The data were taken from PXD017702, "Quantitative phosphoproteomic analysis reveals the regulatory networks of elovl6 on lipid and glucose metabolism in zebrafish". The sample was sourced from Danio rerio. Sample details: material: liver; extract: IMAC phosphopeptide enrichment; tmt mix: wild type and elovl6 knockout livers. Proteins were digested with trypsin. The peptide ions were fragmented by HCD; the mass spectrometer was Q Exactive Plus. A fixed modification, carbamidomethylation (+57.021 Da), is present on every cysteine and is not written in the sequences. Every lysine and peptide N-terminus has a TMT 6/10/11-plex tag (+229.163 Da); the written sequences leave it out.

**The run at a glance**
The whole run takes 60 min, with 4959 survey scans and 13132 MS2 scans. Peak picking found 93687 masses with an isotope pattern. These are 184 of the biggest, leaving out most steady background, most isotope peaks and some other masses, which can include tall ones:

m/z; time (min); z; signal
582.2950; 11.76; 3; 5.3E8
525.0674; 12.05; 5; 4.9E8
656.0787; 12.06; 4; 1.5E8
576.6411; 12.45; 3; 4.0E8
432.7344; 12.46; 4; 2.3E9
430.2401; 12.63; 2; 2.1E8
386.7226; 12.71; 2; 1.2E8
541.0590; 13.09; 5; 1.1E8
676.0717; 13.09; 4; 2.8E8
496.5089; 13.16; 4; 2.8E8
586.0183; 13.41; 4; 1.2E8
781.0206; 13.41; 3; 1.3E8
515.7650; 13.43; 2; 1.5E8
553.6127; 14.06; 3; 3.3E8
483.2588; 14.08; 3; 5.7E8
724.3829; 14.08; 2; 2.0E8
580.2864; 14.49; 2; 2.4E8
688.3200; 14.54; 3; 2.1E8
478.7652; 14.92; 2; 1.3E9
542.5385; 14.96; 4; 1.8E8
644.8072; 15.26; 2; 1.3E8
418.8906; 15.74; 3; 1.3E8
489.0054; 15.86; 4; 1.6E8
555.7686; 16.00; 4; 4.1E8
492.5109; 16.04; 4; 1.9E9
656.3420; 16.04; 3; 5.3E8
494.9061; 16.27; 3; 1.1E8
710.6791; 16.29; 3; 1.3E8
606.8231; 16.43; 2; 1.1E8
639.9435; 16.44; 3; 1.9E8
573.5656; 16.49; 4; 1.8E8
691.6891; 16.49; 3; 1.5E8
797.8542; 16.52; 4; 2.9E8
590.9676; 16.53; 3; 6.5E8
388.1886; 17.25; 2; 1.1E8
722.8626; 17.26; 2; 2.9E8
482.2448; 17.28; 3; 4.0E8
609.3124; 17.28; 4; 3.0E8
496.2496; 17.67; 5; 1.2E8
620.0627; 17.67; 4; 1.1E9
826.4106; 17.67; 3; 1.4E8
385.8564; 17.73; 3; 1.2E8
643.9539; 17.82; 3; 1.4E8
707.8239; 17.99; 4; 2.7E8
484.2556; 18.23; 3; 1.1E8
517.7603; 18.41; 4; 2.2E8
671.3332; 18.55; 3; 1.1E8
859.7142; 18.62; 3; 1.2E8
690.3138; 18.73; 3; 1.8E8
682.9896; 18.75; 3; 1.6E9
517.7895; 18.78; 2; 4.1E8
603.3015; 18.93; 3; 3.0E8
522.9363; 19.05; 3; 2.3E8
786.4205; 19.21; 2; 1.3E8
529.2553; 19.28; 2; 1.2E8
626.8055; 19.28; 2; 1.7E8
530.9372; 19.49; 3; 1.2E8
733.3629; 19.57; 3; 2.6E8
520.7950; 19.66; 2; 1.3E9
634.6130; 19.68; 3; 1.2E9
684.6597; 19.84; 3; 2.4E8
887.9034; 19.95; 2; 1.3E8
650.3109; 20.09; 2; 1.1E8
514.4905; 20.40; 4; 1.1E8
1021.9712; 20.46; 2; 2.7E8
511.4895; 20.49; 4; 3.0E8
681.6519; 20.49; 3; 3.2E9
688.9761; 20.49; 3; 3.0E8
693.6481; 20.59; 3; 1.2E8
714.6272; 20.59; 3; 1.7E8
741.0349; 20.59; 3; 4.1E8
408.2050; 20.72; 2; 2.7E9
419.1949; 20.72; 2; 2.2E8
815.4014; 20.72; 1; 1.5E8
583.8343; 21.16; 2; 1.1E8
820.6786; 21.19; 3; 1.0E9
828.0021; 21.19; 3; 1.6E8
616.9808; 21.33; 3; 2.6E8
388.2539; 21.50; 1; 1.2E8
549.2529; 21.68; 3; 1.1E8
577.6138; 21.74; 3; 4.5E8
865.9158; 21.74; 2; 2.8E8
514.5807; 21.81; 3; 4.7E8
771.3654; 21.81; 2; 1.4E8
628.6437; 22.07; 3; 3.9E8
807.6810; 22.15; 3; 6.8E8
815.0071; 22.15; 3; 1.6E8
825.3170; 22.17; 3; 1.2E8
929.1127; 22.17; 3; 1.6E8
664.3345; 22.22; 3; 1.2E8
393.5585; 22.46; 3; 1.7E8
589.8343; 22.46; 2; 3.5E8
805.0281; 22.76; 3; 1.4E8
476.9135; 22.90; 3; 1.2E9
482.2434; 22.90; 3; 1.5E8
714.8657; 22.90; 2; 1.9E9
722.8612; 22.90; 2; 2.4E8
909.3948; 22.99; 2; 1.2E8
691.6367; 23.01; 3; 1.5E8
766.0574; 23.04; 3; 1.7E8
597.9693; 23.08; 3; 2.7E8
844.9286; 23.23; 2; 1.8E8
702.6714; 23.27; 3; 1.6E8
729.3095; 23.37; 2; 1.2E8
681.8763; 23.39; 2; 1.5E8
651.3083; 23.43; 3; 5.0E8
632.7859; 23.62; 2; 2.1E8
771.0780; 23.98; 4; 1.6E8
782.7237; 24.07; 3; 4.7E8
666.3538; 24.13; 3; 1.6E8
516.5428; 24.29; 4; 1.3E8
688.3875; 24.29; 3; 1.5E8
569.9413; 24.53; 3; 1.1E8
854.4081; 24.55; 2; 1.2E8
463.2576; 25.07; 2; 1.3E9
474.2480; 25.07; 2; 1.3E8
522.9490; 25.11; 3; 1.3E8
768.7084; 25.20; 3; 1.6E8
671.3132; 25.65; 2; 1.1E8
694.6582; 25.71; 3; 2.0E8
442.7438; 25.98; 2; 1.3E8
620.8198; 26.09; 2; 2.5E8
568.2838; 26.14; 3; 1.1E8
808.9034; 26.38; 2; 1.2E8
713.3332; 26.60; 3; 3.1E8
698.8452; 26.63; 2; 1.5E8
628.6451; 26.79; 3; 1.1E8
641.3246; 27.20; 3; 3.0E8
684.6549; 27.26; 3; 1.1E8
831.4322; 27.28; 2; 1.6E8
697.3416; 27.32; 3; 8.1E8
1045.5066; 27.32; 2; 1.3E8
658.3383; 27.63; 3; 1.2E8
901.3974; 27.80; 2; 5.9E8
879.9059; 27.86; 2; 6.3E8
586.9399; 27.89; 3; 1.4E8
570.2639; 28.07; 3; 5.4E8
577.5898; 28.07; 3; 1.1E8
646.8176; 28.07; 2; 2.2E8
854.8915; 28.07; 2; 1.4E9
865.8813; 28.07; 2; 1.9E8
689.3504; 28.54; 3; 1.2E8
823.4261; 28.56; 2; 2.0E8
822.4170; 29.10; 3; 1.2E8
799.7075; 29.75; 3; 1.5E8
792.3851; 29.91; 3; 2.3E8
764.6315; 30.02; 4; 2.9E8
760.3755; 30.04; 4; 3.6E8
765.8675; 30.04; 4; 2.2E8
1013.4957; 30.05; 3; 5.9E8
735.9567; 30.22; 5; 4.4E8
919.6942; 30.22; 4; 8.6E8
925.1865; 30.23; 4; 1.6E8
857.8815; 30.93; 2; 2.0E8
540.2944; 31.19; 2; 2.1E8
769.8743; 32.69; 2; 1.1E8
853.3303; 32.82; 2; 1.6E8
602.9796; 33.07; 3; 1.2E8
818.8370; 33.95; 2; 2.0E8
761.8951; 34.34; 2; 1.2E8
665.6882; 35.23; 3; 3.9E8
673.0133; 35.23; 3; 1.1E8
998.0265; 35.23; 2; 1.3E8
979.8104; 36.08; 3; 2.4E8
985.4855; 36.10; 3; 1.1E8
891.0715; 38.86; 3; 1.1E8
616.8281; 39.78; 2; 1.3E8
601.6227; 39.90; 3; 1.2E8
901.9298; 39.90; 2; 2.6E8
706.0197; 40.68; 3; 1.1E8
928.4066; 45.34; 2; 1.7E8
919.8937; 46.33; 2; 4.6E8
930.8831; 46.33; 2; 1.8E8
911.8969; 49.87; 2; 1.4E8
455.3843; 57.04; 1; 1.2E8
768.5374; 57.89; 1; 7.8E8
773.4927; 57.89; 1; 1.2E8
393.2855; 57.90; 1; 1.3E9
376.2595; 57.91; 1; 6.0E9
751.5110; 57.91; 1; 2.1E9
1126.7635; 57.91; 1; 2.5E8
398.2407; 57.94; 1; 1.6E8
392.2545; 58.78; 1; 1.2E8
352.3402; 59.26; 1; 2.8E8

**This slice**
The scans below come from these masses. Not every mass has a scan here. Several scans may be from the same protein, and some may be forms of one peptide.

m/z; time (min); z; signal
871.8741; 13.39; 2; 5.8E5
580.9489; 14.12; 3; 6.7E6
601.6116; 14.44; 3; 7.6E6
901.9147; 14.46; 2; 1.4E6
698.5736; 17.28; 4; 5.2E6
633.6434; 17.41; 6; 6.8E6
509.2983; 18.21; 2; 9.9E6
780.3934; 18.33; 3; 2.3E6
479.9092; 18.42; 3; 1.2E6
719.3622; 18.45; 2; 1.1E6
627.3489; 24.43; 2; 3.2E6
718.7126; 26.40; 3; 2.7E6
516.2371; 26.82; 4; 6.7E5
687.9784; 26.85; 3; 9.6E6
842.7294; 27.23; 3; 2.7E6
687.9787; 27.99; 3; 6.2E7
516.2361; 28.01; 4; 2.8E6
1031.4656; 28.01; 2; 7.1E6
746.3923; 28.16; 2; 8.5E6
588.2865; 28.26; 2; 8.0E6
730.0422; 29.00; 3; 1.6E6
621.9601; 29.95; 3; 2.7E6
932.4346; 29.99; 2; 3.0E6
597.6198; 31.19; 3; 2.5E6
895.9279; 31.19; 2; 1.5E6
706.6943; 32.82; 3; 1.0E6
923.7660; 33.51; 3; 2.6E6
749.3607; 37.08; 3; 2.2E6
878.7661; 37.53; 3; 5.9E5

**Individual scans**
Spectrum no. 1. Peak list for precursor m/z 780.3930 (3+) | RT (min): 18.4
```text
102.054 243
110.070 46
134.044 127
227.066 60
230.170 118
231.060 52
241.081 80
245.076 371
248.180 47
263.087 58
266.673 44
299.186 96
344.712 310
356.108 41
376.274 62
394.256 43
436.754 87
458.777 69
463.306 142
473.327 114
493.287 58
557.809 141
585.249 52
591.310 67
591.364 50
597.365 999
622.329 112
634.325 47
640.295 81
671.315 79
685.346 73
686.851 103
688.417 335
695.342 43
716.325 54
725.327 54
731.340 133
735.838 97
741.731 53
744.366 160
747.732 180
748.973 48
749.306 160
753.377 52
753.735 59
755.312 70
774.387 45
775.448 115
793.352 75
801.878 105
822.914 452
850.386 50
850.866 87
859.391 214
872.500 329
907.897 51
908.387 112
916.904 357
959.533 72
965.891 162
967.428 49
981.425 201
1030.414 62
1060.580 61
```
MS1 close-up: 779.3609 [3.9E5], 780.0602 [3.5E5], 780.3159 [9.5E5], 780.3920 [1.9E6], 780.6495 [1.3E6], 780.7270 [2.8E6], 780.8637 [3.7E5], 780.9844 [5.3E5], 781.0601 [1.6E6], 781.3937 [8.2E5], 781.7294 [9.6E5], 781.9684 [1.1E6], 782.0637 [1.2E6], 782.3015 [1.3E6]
What each peak is:
376.274,y1+
463.306,y2+
591.364,y3+
688.417,y4+
344.712,y4++
775.448,y5+
872.500,y6+
436.754,y6++
959.533,y7+
1060.580,y8+
774.387,y13++
822.914,y14++
695.342,b3+
640.295,b9++
597.365,b3-H3PO4+
299.186,b3-H3PO4++
591.310,b9-H3PO4++
685.346,b11-H3PO4++
725.327,b11-H2O++
747.732,precursor-H3PO4+++
585.249,PPSSTD internal
230.170,cleaved tag
Matches: {"RQT(ph)PPSSTDTSPSPQSK": 0.98}
From: ATPase family AAA domain-containing protein 2 (atad2b, A0AB13A7R6)

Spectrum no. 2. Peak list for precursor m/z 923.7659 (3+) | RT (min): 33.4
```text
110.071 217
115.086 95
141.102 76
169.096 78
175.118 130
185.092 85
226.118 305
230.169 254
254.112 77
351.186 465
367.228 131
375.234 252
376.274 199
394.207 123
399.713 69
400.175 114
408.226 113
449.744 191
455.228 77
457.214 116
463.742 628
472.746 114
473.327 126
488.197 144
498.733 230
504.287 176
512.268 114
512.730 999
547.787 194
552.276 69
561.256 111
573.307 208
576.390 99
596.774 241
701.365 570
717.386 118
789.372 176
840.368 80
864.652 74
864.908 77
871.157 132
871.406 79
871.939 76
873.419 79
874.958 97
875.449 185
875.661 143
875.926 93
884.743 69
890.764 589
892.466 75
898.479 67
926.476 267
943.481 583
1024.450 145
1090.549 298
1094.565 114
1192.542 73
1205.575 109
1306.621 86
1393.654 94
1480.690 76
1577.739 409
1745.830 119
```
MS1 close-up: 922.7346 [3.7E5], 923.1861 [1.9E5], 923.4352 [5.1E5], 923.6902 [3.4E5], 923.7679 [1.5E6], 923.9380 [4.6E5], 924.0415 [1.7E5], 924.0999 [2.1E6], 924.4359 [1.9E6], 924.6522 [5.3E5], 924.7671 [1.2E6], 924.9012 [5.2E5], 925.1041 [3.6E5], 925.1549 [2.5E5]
What each peak is:
175.118,y1+
375.234,y3+
717.386,y6+
943.481,y8+
1090.549,y9+
1205.575,y10+
1306.621,y11+
1393.654,y12+
1480.690,y13+
1577.739,y14+
789.372,y14++
1745.830,y16+
873.419,y16++
367.228,b1+
504.287,b2+
400.175,b4++
1024.450,b6+
512.730,b6++
561.256,b7++
1192.542,b8+
596.774,b8++
840.368,b13++
573.307,b3-H3PO4+
701.365,b4-H3PO4+
351.186,b4-H3PO4++
399.713,b5-H3PO4++
926.476,b6-H3PO4+
463.742,b6-H3PO4++
512.268,b7-H3PO4++
1094.565,b8-H3PO4+
547.787,b8-H3PO4++
864.908,b14-H3PO4++
141.102,PA-CO internal
169.096,PA internal
185.092,PS internal
226.118,QP internal
394.207,PQPA internal
488.197,PSSTD internal
110.071,Imm-H
230.169,cleaved tag
Matches: {"HHS(ph)QPQPAPSSTDFPENLDSLR": 0.99}
From: Uncharacterized protein isoform X1 (plekha2, A0AC58G5P4)

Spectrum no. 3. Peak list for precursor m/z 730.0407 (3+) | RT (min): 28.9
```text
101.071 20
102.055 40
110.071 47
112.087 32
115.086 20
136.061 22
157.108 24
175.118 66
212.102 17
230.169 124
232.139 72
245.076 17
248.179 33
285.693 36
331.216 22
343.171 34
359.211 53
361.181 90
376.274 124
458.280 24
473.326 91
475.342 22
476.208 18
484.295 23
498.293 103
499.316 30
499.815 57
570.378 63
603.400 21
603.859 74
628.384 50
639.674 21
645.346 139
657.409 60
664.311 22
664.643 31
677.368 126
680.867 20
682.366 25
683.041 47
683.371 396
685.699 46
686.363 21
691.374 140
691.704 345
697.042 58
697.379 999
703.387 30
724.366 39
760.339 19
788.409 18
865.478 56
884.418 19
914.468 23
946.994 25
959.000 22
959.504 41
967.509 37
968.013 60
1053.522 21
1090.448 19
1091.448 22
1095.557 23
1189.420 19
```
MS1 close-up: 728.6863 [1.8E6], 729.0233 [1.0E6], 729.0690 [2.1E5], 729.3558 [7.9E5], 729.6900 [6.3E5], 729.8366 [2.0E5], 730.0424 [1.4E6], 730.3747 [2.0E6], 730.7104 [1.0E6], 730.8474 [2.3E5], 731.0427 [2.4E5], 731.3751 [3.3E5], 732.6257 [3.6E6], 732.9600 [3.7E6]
What each peak is:
175.118,y1+
232.139,y2+
361.181,y3+
476.208,y4+
359.211,b1+
458.280,b2+
628.384,b4+
498.293,b7++
914.468,b14++
157.108,y1-H2O+
343.171,y3-H2O+
1095.557,y10-H3PO4+
865.478,b14-H3PO4++
331.216,a1+
697.379,precursor-H3PO4+++
724.366,precursor-NH3+++
102.055,Imm-E
112.087,Imm-R-NH3
230.169,cleaved tag
Matches: {"EVGLPNRPPSLS(ph)RDEGR": 0.55, "EVGLPNRPPS(ph)LSRDEGR": 0.45}
Same sequence; the site is what is uncertain.
From: Protein PAT1 homolog 1 (patl1, A2RRV3)

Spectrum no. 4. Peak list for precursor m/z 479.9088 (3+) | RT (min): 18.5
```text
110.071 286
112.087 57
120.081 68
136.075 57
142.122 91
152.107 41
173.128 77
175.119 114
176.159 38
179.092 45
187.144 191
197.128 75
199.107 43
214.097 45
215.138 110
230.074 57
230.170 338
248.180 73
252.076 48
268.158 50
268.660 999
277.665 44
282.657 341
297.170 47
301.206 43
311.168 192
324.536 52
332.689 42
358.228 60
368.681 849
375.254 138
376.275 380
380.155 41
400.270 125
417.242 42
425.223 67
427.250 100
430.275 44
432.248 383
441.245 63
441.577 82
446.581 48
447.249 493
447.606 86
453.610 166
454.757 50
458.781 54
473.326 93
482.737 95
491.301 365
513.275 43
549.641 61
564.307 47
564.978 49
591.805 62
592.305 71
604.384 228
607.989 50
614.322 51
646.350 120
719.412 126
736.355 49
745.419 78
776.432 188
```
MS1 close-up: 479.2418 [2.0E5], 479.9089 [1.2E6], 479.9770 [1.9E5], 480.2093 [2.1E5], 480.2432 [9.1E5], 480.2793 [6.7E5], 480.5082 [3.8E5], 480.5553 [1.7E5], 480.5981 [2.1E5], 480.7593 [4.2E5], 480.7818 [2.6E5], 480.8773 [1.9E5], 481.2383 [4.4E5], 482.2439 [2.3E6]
What each peak is:
376.275,y1+
491.301,y2+
604.384,y3+
719.412,y4+
776.432,y5+
301.206,b1+
358.228,b2+
427.250,b3-H3PO4+
564.307,b4-H3PO4+
282.657,b4-H3PO4++
311.168,b5-H3PO4++
736.355,b6-H3PO4+
368.681,b6-H3PO4++
425.223,b7-H3PO4++
482.737,b8-H3PO4++
447.249,precursor-H3PO4+++
110.071,Imm-H
230.170,cleaved tag
Matches: {"AGS(ph)HGDLDK": 0.99}
From: Ubiquitin carboxyl-terminal hydrolase 33 (usp33, A5PMR2)

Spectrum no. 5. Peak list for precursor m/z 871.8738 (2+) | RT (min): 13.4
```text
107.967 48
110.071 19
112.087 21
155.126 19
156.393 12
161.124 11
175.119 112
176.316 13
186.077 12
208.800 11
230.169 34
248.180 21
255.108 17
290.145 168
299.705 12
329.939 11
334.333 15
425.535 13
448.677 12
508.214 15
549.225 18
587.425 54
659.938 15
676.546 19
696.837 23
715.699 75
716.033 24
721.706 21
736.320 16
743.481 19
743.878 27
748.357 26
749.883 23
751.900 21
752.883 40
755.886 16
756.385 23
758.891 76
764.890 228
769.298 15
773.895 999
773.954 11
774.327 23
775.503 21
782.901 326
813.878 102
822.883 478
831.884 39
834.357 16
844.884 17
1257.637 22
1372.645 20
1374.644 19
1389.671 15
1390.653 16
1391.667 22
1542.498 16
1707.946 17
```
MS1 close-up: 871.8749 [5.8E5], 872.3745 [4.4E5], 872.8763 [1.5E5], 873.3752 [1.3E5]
What each peak is:
175.119,y1+
290.145,y2+
549.225,y5+
587.425,b1+
743.481,b3-H3PO4+
822.883,precursor-H3PO4++
112.087,Imm-R-NH3
230.169,cleaved tag
Matches: {"KSS(ph)GS(ph)ESGDDR": 0.45, "KS(ph)SGS(ph)ESGDDR": 0.40}
Same sequence; the site is what is uncertain.
From: RNA polymerase II-associated factor 1 homolog (paf1, Q4U0S5)

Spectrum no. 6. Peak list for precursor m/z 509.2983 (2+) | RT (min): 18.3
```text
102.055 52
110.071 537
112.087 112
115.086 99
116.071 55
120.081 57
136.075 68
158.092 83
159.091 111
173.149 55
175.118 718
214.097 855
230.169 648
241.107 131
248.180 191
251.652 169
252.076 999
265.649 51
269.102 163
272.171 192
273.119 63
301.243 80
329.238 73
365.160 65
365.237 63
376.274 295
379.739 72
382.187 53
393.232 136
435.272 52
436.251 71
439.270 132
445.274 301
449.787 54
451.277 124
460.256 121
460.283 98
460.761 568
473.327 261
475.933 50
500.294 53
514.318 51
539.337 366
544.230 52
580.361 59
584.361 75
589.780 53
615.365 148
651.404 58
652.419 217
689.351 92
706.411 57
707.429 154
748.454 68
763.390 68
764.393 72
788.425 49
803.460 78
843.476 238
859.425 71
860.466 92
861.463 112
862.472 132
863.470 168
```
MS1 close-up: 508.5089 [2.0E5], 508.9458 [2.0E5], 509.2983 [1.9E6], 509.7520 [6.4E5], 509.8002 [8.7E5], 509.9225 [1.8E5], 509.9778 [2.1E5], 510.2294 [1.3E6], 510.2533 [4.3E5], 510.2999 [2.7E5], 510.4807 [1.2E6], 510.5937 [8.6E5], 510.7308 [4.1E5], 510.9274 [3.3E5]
What each peak is: no ion series assigned
Matches: unknown

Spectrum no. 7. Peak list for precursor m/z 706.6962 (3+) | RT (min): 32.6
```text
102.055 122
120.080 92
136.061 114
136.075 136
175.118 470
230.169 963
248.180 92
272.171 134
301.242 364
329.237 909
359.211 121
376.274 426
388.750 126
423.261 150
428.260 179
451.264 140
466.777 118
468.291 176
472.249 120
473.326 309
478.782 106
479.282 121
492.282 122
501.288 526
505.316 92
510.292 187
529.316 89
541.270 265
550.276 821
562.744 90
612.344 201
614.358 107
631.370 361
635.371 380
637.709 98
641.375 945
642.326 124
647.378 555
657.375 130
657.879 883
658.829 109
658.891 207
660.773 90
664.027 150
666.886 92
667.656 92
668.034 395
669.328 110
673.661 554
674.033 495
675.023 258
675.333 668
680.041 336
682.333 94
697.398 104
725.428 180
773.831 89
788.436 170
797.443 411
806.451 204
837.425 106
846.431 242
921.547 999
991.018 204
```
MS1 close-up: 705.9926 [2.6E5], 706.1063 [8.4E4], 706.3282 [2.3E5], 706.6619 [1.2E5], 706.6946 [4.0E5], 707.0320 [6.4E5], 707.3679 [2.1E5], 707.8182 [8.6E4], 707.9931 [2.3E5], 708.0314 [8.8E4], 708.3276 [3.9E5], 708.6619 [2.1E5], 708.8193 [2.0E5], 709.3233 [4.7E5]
What each peak is:
175.118,y1+
468.291,y4+
612.344,y6+
725.428,y7+
921.547,y9+
329.237,b1+
388.750,b5++
472.249,b6++
451.264,y4-NH3+
846.431,y16-H3PO4++
423.261,b6-H3PO4++
466.777,b7-H3PO4++
550.276,b8-H3PO4++
301.242,a1+
674.033,precursor-H3PO4+++
230.169,cleaved tag
Matches: {"VPPPRS(ph)SS(ph)PVIGSPPVR": 0.90}
From: Protein PAT1 homolog 1 (patl1, A2RRV3)

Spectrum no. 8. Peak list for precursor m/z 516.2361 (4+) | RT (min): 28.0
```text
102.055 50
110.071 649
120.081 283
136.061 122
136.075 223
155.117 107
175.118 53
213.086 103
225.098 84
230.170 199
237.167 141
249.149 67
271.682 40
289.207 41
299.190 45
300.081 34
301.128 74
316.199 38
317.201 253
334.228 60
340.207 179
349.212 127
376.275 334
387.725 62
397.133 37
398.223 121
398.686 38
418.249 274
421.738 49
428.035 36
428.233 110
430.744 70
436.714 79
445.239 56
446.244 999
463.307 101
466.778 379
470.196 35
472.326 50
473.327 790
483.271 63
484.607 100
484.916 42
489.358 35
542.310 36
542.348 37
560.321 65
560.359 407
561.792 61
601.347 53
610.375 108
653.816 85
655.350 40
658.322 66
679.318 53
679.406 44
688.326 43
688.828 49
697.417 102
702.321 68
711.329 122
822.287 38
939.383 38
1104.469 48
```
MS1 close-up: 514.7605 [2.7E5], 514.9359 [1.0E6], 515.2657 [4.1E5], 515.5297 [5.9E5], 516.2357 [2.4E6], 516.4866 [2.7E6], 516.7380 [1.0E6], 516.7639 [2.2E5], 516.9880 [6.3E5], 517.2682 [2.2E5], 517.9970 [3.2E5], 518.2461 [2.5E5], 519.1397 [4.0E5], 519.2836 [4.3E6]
What each peak is:
376.275,y1+
473.327,y2+
237.167,y2++
560.359,y3+
697.417,y4+
349.212,y4++
430.744,y5++
561.792,y7++
317.201,b1+
446.244,b2+
658.322,b4+
542.348,y3-H2O+
679.406,y4-H2O+
340.207,y4-H2O++
421.738,y5-H2O++
653.816,y9-H3PO4++
711.329,y10-H3PO4++
428.233,b2-H2O+
1104.469,b8-H3PO4+
289.207,a1+
418.249,a2+
213.086,PD internal
225.098,HS internal
301.128,YH internal
102.055,Imm-E
110.071,Imm-H
120.081,Imm-F
136.075,Imm-Y
230.170,cleaved tag
Matches: {"SEPDS(ph)DDFYHSPK": 0.99}
From: DNA topoisomerase I (top1a, Q1ED17)

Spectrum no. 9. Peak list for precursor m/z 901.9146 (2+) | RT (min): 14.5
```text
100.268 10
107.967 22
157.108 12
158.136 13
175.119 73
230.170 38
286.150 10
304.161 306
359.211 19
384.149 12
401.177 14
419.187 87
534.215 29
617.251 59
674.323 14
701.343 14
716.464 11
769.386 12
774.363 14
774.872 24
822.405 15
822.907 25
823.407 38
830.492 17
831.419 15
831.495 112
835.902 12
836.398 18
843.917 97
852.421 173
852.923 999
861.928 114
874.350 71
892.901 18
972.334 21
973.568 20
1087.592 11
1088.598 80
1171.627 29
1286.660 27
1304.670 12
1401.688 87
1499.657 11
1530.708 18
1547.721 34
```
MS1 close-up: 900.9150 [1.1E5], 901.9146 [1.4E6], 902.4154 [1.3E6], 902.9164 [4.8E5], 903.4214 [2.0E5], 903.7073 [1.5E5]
What each peak is:
175.119,y1+
304.161,y2+
419.187,y3+
534.215,y4+
972.334,y8+
359.211,b1+
716.464,b2+
831.495,b3+
973.568,b5+
1088.598,b6+
1499.657,b9+
157.108,y1-H2O+
286.150,y2-H2O+
401.177,y3-H2O+
617.251,y5-H3PO4+
874.350,y8-H3PO4+
1171.627,b7-H3PO4+
1286.660,b8-H3PO4+
1401.688,b9-H3PO4+
701.343,b9-H3PO4++
852.923,precursor-H3PO4++
892.901,precursor-H2O++
230.170,cleaved tag
Matches: {"EKDAADT(ph)DDER": 0.99}
From: 60S ribosomal export protein NMD3 (nmd3, Q5BLF0)

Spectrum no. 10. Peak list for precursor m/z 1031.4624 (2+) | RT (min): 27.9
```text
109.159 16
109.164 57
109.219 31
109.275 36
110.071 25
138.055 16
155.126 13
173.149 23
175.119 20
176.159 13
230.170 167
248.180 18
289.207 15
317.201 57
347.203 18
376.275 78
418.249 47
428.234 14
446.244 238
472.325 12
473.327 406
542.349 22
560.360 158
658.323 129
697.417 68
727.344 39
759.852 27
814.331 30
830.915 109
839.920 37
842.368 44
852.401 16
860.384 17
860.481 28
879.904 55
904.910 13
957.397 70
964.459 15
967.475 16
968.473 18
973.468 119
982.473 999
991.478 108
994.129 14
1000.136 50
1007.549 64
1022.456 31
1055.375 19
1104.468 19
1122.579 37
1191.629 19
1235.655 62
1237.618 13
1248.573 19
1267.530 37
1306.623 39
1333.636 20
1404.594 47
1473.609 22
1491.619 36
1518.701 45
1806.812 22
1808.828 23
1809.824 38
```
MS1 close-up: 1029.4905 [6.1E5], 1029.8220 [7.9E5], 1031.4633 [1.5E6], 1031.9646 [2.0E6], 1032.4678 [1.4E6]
Same neutral mass as scan 8, at another charge and at about the same time. The peaks in common include that scan's b1+, b2+, b4+, y1+, y2+, y3+ and y4+.
What each peak is:
376.275,y1+
473.327,y2+
560.360,y3+
697.417,y4+
860.481,y5+
1007.549,y6+
1122.579,y7+
1404.594,y9+
317.201,b1+
446.244,b2+
658.323,b4+
1055.375,b7+
542.349,y3-H2O+
1306.623,y9-H3PO4+
1518.701,y11-H3PO4+
759.852,y11-H3PO4++
428.234,b2-H2O+
727.344,b5-H3PO4+
842.368,b6-H3PO4+
957.397,b7-H3PO4+
1104.468,b8-H3PO4+
1267.530,b9-H3PO4+
1491.619,b11-H3PO4+
289.207,a1+
418.249,a2+
982.473,precursor-H3PO4++
1022.456,precursor-H2O++
110.071,Imm-H
230.170,cleaved tag
Matches: {"SEPDS(ph)DDFYHSPK": 0.99}
From: DNA topoisomerase I (top1a, Q1ED17)

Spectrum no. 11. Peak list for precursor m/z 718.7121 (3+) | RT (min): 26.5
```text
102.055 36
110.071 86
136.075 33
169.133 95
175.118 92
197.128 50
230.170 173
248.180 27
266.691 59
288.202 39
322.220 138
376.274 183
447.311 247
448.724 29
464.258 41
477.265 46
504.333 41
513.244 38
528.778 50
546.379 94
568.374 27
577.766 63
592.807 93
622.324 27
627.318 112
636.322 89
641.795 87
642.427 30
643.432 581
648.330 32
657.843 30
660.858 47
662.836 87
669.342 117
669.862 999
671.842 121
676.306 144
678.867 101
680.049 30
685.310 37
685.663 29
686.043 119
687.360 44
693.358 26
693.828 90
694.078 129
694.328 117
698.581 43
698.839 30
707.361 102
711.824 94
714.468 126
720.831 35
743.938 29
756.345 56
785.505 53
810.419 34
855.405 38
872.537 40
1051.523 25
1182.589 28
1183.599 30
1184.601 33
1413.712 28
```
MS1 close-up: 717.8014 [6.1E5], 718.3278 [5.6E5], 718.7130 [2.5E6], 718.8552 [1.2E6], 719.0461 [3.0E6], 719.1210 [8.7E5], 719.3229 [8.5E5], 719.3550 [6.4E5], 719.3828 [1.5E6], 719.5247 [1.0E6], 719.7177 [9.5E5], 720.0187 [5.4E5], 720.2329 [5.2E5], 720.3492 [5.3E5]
What each peak is:
376.274,y1+
447.311,y2+
546.379,y3+
643.432,y4+
322.220,y4++
714.468,y5+
785.505,y6+
872.537,y7+
448.724,b5++
513.244,b6++
577.766,b7++
641.795,b8++
685.310,b9++
720.831,b10++
756.345,b11++
568.374,b3-H3PO4+
464.258,b6-H3PO4++
528.778,b7-H3PO4++
1184.601,b8-H3PO4+
592.807,b8-H3PO4++
636.322,b9-H3PO4++
676.306,b9-H2O++
671.842,b10-H3PO4++
711.824,b10-H2O++
1413.712,b11-H3PO4+
707.361,b11-H3PO4++
169.133,PV-CO internal
197.128,PV internal
102.055,Imm-E
230.170,cleaved tag
Matches: {"RLS(ph)TEEEQSAAPVAK": 0.70, "RLST(ph)EEEQSAAPVAK": 0.30}
Same sequence; the site is what is uncertain.
From: Leucine-rich repeat-containing protein 42 (lrrc42, Q6P5J6)

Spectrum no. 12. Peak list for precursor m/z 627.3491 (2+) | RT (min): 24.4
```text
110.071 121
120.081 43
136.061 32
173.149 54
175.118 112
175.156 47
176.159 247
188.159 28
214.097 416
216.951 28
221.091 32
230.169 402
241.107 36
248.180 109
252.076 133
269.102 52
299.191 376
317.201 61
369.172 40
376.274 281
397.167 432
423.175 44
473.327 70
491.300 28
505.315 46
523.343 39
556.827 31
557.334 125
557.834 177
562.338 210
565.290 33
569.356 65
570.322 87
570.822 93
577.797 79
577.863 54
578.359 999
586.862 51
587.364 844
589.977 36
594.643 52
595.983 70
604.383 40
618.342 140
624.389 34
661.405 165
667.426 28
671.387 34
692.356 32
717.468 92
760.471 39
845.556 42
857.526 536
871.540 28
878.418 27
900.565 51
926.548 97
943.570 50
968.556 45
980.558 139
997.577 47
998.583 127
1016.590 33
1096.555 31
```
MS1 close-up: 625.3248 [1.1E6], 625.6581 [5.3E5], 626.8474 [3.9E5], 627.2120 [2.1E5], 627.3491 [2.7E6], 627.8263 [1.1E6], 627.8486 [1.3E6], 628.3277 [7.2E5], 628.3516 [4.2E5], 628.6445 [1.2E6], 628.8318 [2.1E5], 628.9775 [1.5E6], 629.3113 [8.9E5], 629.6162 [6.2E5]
What each peak is:
376.274,y1+
505.315,y2+
562.338,y3+
661.405,y4+
760.471,y5+
857.526,y6+
397.167,b1+
692.356,b4+
878.418,b6+
369.172,a1+
565.290,a3+
578.359,precursor-H3PO4++
618.342,precursor-H2O++
230.169,cleaved tag
Matches: {"S(ph)PVVGEK": 0.99}
From: Mediator of RNA polymerase II transcription subunit 16 (med16, E7F602)

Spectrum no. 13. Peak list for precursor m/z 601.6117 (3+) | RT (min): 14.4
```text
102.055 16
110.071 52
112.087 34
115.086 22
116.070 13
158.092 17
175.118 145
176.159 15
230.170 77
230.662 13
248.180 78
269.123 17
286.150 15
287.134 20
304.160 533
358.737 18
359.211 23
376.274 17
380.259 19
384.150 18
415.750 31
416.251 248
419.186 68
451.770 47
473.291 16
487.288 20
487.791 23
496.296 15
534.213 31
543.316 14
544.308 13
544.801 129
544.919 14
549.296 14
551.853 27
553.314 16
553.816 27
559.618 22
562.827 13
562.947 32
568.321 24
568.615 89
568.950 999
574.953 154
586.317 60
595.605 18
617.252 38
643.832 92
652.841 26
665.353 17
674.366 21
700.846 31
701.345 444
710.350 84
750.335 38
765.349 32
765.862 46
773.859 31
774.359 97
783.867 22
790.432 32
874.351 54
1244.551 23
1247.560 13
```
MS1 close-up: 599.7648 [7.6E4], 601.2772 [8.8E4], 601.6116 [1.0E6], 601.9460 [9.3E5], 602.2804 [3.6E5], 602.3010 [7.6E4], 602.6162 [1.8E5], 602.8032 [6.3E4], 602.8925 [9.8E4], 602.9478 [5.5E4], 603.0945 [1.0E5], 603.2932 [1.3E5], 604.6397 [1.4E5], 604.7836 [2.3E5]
The same neutral mass as scan 9, at another charge and at about the same time. Recurring here: scan 9's b1+, y1+, y2+, y3+ and y4+.
What each peak is:
175.118,y1+
304.160,y2+
419.186,y3+
534.213,y4+
359.211,b1+
358.737,b2++
416.251,b3++
451.770,b4++
487.288,b5++
544.801,b6++
750.335,b9++
158.092,y1-NH3+
286.150,y2-H2O+
287.134,y2-NH3+
617.252,y5-H3PO4+
874.351,y8-H3PO4+
586.317,b7-H3PO4++
643.832,b8-H3PO4++
701.345,b9-H3PO4++
765.862,b10-H3PO4++
568.950,precursor-H3PO4+++
595.605,precursor-H2O+++
473.291,KD internal
102.055,Imm-E
112.087,Imm-R-NH3
230.170,cleaved tag
487.791,b5++ isotope
Matches: {"EKDAADT(ph)DDER": 0.99}
From: 60S ribosomal export protein NMD3 (nmd3, Q5BLF0)

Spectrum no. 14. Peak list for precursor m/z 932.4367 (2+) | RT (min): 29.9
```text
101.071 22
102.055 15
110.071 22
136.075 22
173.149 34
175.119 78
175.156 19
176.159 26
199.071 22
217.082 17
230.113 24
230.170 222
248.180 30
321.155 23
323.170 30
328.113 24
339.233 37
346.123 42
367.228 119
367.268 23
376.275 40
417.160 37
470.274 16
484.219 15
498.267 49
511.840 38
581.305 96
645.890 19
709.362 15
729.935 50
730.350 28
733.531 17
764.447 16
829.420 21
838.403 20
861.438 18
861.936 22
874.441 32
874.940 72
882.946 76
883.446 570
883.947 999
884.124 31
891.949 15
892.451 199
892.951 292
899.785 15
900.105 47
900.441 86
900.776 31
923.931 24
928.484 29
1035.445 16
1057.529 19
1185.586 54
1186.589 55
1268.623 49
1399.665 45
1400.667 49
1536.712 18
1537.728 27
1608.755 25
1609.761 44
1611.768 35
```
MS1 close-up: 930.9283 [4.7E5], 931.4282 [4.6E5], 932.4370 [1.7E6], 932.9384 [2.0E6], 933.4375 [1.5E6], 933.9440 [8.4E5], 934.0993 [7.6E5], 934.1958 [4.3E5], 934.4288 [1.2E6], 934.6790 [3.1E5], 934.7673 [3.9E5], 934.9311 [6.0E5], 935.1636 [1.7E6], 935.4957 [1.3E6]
What each peak is:
175.119,y1+
730.350,y5+
829.420,y6+
928.484,y7+
1057.529,y8+
1185.586,y9+
367.228,b1+
498.267,b2+
1035.445,b6+
321.155,y2-NH3+
484.219,y3-NH3+
1268.623,y10-H3PO4+
1399.665,y11-H3PO4+
581.305,b3-H3PO4+
709.362,b4-H3PO4+
838.403,b5-H3PO4+
339.233,a1+
470.274,a2+
883.446,precursor-H3PO4++
101.071,Imm-Q
102.055,Imm-E
110.071,Imm-H
136.075,Imm-Y
230.170,cleaved tag
883.947,precursor-H3PO4++ isotope
1186.589,y9+ isotope
1400.667,y11-H3PO4+ isotope
Matches: {"HMT(ph)QEVVTQYYR": 0.99}
From: Mitogen-activated protein kinase (nlk2, E7F1L8)

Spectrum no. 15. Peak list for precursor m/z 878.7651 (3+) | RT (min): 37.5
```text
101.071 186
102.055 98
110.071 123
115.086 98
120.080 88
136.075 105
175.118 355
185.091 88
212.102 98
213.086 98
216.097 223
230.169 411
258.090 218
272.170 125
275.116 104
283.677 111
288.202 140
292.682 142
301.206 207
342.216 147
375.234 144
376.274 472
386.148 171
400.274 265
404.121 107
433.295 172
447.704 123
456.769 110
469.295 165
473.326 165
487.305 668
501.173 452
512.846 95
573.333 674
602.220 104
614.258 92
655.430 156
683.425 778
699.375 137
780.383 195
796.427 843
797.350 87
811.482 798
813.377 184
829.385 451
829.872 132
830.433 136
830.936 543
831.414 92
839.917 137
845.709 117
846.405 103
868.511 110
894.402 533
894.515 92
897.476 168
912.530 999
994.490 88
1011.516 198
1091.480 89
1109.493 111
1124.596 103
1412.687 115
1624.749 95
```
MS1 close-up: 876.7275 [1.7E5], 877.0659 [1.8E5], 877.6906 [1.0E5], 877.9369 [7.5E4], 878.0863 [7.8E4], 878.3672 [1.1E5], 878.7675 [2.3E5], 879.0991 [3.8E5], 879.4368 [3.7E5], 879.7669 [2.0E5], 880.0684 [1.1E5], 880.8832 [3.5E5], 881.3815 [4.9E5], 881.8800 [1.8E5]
What each peak is:
175.118,y1+
288.202,y2+
375.234,y3+
573.333,y5+
797.350,y7+
894.402,y8+
447.704,y8++
1109.493,y10+
301.206,b1+
400.274,b2+
487.305,b3+
683.425,b5+
811.482,b6+
912.530,b7+
1412.687,b11+
699.375,y7-H3PO4+
796.427,y8-H3PO4+
897.476,y9-H3PO4+
1011.516,y10-H3PO4+
1091.480,y10-H2O+
1124.596,y11-H3PO4+
469.295,b3-H2O+
894.515,b7-H2O+
655.430,a5+
185.091,SP internal
216.097,NT internal
258.090,PC internal
386.148,PCQ internal
404.121,CQD internal
501.173,PCQD internal
614.258,PCQDL internal
101.071,Imm-Q
230.169,cleaved tag
Matches: {"AVSPVQTPCQDLNTPGS(ph)PTSLR": 0.99}
From: Ubiquitin carboxyl-terminal hydrolase 33 (usp33, A5PMR2)

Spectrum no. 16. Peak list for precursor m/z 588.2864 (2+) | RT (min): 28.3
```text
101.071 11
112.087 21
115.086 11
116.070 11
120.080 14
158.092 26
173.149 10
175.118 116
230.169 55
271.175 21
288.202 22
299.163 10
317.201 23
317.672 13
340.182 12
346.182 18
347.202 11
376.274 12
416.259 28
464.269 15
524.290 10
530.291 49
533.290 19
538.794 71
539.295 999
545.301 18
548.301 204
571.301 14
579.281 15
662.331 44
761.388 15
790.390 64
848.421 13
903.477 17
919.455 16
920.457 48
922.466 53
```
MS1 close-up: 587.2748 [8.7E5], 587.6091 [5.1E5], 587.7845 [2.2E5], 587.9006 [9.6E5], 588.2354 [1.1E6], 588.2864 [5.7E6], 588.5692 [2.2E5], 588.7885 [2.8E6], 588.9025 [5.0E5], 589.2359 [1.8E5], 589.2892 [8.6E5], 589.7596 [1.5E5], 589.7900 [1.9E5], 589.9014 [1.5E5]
What each peak is:
175.118,y1+
288.202,y2+
416.259,y3+
545.301,y4+
317.201,b1+
464.269,b2+
158.092,y1-NH3+
271.175,y2-NH3+
761.388,y6-H3PO4+
533.290,b3-H3PO4+
662.331,b4-H3PO4+
790.390,b5-H3PO4+
903.477,b6-H3PO4+
539.295,precursor-H3PO4++
579.281,precursor-H2O++
101.071,Imm-Q
112.087,Imm-R-NH3
120.080,Imm-F
230.169,cleaved tag
Matches: {"SFS(ph)EQLR": 0.95}
From: StAR-related lipid transfer protein 13 (stard13b, A0A8M2B4H2)

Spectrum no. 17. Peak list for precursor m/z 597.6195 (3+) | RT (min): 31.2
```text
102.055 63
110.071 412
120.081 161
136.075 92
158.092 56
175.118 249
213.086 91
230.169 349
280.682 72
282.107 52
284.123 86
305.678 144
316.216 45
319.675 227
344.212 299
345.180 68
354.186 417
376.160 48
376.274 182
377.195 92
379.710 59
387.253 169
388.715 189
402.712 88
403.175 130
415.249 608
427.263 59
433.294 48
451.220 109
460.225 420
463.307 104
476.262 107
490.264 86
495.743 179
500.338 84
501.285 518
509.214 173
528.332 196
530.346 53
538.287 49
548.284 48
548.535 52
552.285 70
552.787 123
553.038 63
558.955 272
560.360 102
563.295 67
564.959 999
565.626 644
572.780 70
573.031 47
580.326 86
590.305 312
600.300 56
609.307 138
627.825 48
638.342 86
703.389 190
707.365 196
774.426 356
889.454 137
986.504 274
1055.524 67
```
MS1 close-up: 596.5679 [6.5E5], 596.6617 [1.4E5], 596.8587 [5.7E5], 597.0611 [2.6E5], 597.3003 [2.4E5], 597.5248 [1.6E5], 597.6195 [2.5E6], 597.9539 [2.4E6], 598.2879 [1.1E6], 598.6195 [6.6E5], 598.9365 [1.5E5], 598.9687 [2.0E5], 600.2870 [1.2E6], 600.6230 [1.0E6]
What each peak is:
175.118,y1+
377.195,y3+
476.262,y4+
590.305,y5+
703.389,y6+
774.426,y7+
889.454,y8+
986.504,y9+
501.285,b3+
638.342,b4+
319.675,b4++
403.175,b5++
509.214,b7++
158.092,y1-NH3+
1055.524,y10-H3PO4+
707.365,b5-H3PO4+
354.186,b5-H3PO4++
402.712,b6-H3PO4++
460.225,b7-H3PO4++
495.743,b8-H3PO4++
552.285,b9-H3PO4++
609.307,b10-H3PO4++
564.959,precursor-H3PO4+++
213.086,PD internal
284.123,PDA internal
110.071,Imm-H
230.169,cleaved tag
Matches: {"VGDHS(ph)PDALNVMAR": 0.99}
From: Protein FAM83G (fam83gb, A0A8M2BI56)

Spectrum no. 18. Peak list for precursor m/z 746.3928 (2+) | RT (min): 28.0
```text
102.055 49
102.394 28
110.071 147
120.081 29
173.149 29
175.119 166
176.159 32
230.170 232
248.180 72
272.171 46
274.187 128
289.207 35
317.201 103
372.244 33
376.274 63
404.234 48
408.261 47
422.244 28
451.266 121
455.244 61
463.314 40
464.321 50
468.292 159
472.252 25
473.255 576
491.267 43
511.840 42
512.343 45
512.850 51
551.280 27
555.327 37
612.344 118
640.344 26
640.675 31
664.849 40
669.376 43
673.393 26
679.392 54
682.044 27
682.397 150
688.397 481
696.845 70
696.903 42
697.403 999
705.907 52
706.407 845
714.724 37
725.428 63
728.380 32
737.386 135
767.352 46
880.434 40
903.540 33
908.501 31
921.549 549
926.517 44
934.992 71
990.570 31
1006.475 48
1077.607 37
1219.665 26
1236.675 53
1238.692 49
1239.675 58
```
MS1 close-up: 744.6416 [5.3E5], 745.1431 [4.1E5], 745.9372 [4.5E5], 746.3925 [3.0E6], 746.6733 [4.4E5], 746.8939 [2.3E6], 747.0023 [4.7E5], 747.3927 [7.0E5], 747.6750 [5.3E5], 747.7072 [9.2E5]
Against scan 7, the neutral mass is about 626.30 Da lighter. Shared peaks include that scan's y1+, y4+, y6+, y7+ and y9+.
What each peak is:
175.119,y1+
274.187,y2+
468.292,y4+
555.327,y5+
612.344,y6+
725.428,y7+
921.549,y9+
317.201,b1+
404.234,b2+
767.352,b5+
880.434,b6+
451.266,y4-NH3+
903.540,y9-H2O+
990.570,y10-H3PO4+
1077.607,y11-H3PO4+
473.255,b3-H3PO4+
669.376,b5-H3PO4+
926.517,b8-H3PO4+
1006.475,b8-H2O+
289.207,a1+
697.403,precursor-H3PO4++
737.386,precursor-H2O++
230.170,cleaved tag
Matches: {"SSS(ph)PVIGSPPVR": 0.99}
From: Protein PAT1 homolog 1 (patl1, A2RRV3)

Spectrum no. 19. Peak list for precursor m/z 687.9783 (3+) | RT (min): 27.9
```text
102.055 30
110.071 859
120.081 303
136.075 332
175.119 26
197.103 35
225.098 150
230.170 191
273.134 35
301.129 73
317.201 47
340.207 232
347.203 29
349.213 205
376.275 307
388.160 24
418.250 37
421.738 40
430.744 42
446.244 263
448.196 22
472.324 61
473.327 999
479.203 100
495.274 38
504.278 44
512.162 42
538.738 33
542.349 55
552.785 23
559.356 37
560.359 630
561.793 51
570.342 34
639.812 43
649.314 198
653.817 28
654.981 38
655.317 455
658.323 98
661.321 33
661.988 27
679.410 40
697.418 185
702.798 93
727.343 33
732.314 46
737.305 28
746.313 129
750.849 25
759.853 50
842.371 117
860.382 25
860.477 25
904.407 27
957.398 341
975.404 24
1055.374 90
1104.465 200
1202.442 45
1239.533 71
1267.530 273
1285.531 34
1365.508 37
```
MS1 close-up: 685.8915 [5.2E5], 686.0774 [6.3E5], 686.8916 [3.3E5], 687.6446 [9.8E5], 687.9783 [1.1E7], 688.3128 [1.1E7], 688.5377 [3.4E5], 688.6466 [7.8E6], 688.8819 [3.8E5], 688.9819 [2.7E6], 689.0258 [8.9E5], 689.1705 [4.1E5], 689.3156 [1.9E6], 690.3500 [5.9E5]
The same neutral mass as scan 8, in a different charge state and at about the same time. The peaks in common include scan 8's b4+, y1+, y2+, y3+, y4+, y4++, y5++ and y7++.
What each peak is:
376.275,y1+
473.327,y2+
560.359,y3+
697.418,y4+
349.213,y4++
860.477,y5+
430.744,y5++
504.278,y6++
561.793,y7++
702.798,y9++
317.201,b1+
446.244,b2+
658.323,b4+
1055.374,b7+
1202.442,b8+
1365.508,b9+
542.349,y3-H2O+
679.410,y4-H2O+
340.207,y4-H2O++
421.738,y5-H2O++
495.274,y6-H2O++
552.785,y7-H2O++
653.817,y9-H3PO4++
759.853,y11-H3PO4++
727.343,b5-H3PO4+
842.371,b6-H3PO4+
957.398,b7-H3PO4+
1104.465,b8-H3PO4+
1267.530,b9-H3PO4+
746.313,b11-H3PO4++
418.250,a2+
655.317,precursor-H3PO4+++
197.103,HS-CO internal
225.098,HS internal
273.134,YH-CO internal
301.129,YH internal
388.160,YHS internal
448.196,FYH internal
102.055,Imm-E
110.071,Imm-H
120.081,Imm-F
136.075,Imm-Y
230.170,cleaved tag
Matches: {"SEPDS(ph)DDFYHSPK": 0.99}
From: DNA topoisomerase I (top1a, Q1ED17)

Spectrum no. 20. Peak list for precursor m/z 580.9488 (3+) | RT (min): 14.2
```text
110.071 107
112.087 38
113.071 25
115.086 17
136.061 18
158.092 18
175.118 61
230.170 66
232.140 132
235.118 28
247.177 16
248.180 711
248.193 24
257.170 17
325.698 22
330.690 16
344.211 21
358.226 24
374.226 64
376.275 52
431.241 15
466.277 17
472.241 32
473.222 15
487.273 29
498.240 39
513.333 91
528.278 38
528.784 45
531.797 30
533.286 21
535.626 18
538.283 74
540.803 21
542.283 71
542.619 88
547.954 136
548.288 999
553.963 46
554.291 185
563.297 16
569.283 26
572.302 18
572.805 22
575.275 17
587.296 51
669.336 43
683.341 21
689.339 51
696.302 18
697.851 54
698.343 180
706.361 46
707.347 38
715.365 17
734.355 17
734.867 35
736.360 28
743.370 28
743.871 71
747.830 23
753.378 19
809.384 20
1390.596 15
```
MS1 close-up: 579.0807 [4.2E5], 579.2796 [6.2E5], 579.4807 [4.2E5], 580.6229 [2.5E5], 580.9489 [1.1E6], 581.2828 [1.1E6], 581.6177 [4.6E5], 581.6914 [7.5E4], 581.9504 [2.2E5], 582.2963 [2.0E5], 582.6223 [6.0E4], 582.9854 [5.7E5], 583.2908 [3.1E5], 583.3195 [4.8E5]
What each peak is: no ion series assigned
Matches: unknown

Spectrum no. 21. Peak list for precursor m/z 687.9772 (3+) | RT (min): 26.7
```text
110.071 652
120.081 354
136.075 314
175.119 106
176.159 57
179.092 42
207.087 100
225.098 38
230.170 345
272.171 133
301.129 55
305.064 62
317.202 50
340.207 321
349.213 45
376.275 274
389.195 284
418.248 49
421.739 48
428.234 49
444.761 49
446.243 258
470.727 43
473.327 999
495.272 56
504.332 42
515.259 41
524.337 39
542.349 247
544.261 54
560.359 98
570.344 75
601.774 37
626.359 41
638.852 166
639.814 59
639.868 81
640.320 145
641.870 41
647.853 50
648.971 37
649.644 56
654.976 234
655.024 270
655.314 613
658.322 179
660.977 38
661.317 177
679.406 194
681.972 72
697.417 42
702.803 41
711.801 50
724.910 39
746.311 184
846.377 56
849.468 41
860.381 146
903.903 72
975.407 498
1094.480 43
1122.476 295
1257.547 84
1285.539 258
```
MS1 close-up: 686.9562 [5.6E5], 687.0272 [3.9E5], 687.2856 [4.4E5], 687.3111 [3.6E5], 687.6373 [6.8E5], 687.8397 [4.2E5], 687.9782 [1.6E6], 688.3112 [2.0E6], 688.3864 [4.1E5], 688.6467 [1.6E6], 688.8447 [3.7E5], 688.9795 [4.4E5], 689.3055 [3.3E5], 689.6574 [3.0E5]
Same neutral mass as scan 10, in a different charge state. A modification may sit on another residue here, which would move the fragments between the two sites. Recurring here: that scan's b1+, b2+, b4+, y1+ and y2+.
What each peak is:
376.275,y1+
473.327,y2+
640.320,y3+
389.195,y4++
470.727,y5++
544.261,y6++
601.774,y7++
702.803,y9++
317.202,b1+
446.243,b2+
658.322,b4+
860.381,b6+
975.407,b7+
1122.476,b8+
1285.539,b9+
711.801,b10++
542.349,y3-H3PO4+
679.406,y4-H3PO4+
340.207,y4-H3PO4++
421.739,y5-H3PO4++
495.272,y6-H3PO4++
428.234,b2-H2O+
746.311,b11-H3PO4++
418.248,a2+
1094.480,a8+
1257.547,a9+
655.314,precursor-H3PO4+++
681.972,precursor-H2O+++
301.129,YH internal
305.064,HS(ph) internal
110.071,Imm-H
120.081,Imm-F
136.075,Imm-Y
230.170,cleaved tag
Matches: {"SEPDSDDFYHS(ph)PK": 0.99}
From: DNA topoisomerase I (top1a, Q1ED17)

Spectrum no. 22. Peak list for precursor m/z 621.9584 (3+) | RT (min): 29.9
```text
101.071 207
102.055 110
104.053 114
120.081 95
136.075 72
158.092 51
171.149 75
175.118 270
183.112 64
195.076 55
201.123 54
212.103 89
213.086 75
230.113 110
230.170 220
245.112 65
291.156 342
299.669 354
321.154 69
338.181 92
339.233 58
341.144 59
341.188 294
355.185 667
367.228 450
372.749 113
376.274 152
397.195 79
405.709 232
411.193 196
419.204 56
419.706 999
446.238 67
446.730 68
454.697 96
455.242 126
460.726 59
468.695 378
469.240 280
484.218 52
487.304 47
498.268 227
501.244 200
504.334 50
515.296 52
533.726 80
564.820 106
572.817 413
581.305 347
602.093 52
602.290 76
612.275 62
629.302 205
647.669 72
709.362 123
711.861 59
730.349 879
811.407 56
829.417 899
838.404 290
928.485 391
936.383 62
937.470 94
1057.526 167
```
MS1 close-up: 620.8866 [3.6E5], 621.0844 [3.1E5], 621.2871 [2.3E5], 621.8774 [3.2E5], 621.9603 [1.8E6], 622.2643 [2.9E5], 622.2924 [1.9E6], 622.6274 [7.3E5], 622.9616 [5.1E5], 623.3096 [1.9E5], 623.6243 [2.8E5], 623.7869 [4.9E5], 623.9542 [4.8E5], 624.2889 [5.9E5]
The same neutral mass as scan 14, in a different charge state and at about the same time. Recurring here: scan 14's b1+, b2+, y1+, y5+, y6+, y7+ and y8+.
What each peak is:
175.118,y1+
338.181,y2+
501.244,y3+
629.302,y4+
730.349,y5+
829.417,y6+
928.485,y7+
1057.526,y8+
367.228,b1+
498.268,b2+
936.383,b5+
468.695,b5++
158.092,y1-NH3+
321.154,y2-NH3+
484.218,y3-NH3+
612.275,y4-NH3+
811.407,y6-H2O+
581.305,b3-H3PO4+
291.156,b3-H3PO4++
709.362,b4-H3PO4+
355.185,b4-H3PO4++
838.404,b5-H3PO4+
419.706,b5-H3PO4++
937.470,b6-H3PO4+
469.240,b6-H3PO4++
339.233,a1+
183.112,VT-H2O internal
201.123,VT internal
212.103,TQ-H2O internal
230.113,TQ internal
101.071,Imm-Q
102.055,Imm-E
104.053,Imm-M
136.075,Imm-Y
230.170,cleaved tag
Matches: {"HMT(ph)QEVVTQYYR": 0.99}
From: Mitogen-activated protein kinase (nlk2, E7F1L8)

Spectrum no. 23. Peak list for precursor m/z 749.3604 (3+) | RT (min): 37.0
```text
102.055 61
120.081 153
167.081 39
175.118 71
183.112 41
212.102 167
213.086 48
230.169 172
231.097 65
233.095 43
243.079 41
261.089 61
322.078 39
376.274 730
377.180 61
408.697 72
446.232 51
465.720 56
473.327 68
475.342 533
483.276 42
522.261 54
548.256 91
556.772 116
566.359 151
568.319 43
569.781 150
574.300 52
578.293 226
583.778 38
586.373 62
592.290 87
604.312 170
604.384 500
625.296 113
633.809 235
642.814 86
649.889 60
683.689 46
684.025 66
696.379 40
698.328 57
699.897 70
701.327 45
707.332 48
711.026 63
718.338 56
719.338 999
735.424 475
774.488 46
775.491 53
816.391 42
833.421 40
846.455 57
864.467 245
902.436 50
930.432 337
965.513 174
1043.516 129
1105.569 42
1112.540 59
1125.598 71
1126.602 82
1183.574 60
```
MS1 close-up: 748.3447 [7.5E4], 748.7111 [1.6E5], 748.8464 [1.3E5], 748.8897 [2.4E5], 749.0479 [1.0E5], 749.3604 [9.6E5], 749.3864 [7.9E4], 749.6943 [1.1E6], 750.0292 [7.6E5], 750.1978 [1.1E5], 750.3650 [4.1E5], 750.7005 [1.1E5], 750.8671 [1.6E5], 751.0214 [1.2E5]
What each peak is:
376.274,y1+
475.342,y2+
604.384,y3+
735.424,y4+
864.467,y5+
965.513,y6+
604.312,b4+
719.338,b5+
816.391,b6+
930.432,b7+
1043.516,b8+
586.373,y3-H2O+
846.455,y5-H2O+
1105.569,y8-H3PO4+
707.332,y10-NH3++
701.327,b5-H2O+
1112.540,b9-H3PO4+
1183.574,b10-H3PO4+
902.436,a7+
212.102,PN internal
213.086,DP internal
231.097,TE internal
233.095,EM-CO internal
243.079,EM-H2O internal
261.089,EM internal
102.055,Imm-E
230.169,cleaved tag
Matches: {"GTTDDPNLS(ph)ATEMEVK": 0.99}
From: Uncharacterized protein si:dkey-250d21.1 (si:dkey-250d21.1, A0A8M1RR96)

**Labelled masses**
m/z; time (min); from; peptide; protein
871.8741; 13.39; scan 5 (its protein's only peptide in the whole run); KSS(ph)GS(ph)ESGDDR (site uncertain); paf1 (rests on one peptide)
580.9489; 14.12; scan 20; no label; -
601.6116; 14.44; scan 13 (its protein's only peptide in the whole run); EKDAADT(ph)DDER; nmd3 (rests on one peptide)
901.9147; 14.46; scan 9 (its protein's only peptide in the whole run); EKDAADT(ph)DDER; nmd3 (rests on one peptide)
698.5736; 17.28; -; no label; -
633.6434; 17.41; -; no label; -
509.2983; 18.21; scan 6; no label; -
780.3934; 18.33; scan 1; RQT(ph)PPSSTDTSPSPQSK; atad2b
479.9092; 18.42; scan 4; AGS(ph)HGDLDK; usp33
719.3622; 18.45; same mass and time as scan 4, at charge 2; AGS(ph)HGDLDK; usp33
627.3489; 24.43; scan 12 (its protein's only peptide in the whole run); S(ph)PVVGEK; med16 (rests on one peptide)
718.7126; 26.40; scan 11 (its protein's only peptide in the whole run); RLS(ph)TEEEQSAAPVAK (site uncertain); lrrc42 (rests on one peptide)
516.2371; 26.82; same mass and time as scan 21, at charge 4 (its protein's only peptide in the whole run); SEPDSDDFYHS(ph)PK; top1a (rests on one peptide)
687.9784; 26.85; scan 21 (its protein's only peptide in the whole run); SEPDSDDFYHS(ph)PK; top1a (rests on one peptide)
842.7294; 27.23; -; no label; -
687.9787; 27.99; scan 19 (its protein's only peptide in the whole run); SEPDS(ph)DDFYHSPK; top1a (rests on one peptide)
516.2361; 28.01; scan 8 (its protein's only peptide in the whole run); SEPDS(ph)DDFYHSPK; top1a (rests on one peptide)
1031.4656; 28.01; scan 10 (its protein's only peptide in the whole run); SEPDS(ph)DDFYHSPK; top1a (rests on one peptide)
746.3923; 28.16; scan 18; SSS(ph)PVIGSPPVR; patl1
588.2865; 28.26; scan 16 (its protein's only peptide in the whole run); SFS(ph)EQLR; stard13b (rests on one peptide)
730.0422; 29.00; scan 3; EVGLPNRPPSLS(ph)RDEGR (site uncertain); patl1
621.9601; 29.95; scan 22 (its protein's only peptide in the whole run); HMT(ph)QEVVTQYYR; nlk2 (rests on one peptide)
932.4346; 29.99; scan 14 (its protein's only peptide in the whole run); HMT(ph)QEVVTQYYR; nlk2 (rests on one peptide)
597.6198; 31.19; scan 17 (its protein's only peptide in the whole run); VGDHS(ph)PDALNVMAR; fam83gb (rests on one peptide)
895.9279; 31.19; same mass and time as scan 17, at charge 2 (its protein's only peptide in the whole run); VGDHS(ph)PDALNVMAR; fam83gb (rests on one peptide)
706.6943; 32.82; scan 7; VPPPRS(ph)SS(ph)PVIGSPPVR; patl1
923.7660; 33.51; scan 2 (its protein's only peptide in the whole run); HHS(ph)QPQPAPSSTDFPENLDSLR; plekha2 (rests on one peptide)
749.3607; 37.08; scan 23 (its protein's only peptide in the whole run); GTTDDPNLS(ph)ATEMEVK; si:dkey-250d21.1 (rests on one peptide)
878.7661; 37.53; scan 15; AVSPVQTPCQDLNTPGS(ph)PTSLR; usp33

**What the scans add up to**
- Scans 3, 7 and 18: 3 peptides of Protein PAT1 homolog 1 (patl1, A2RRV3). These scans cover residues 207-223 and 229-245 of its 765 residues.
- Scans 4 and 15: 2 peptides of Ubiquitin carboxyl-terminal hydrolase 33 (usp33, A5PMR2). These scans cover residues 109-130 and 342-350 of its 897 residues.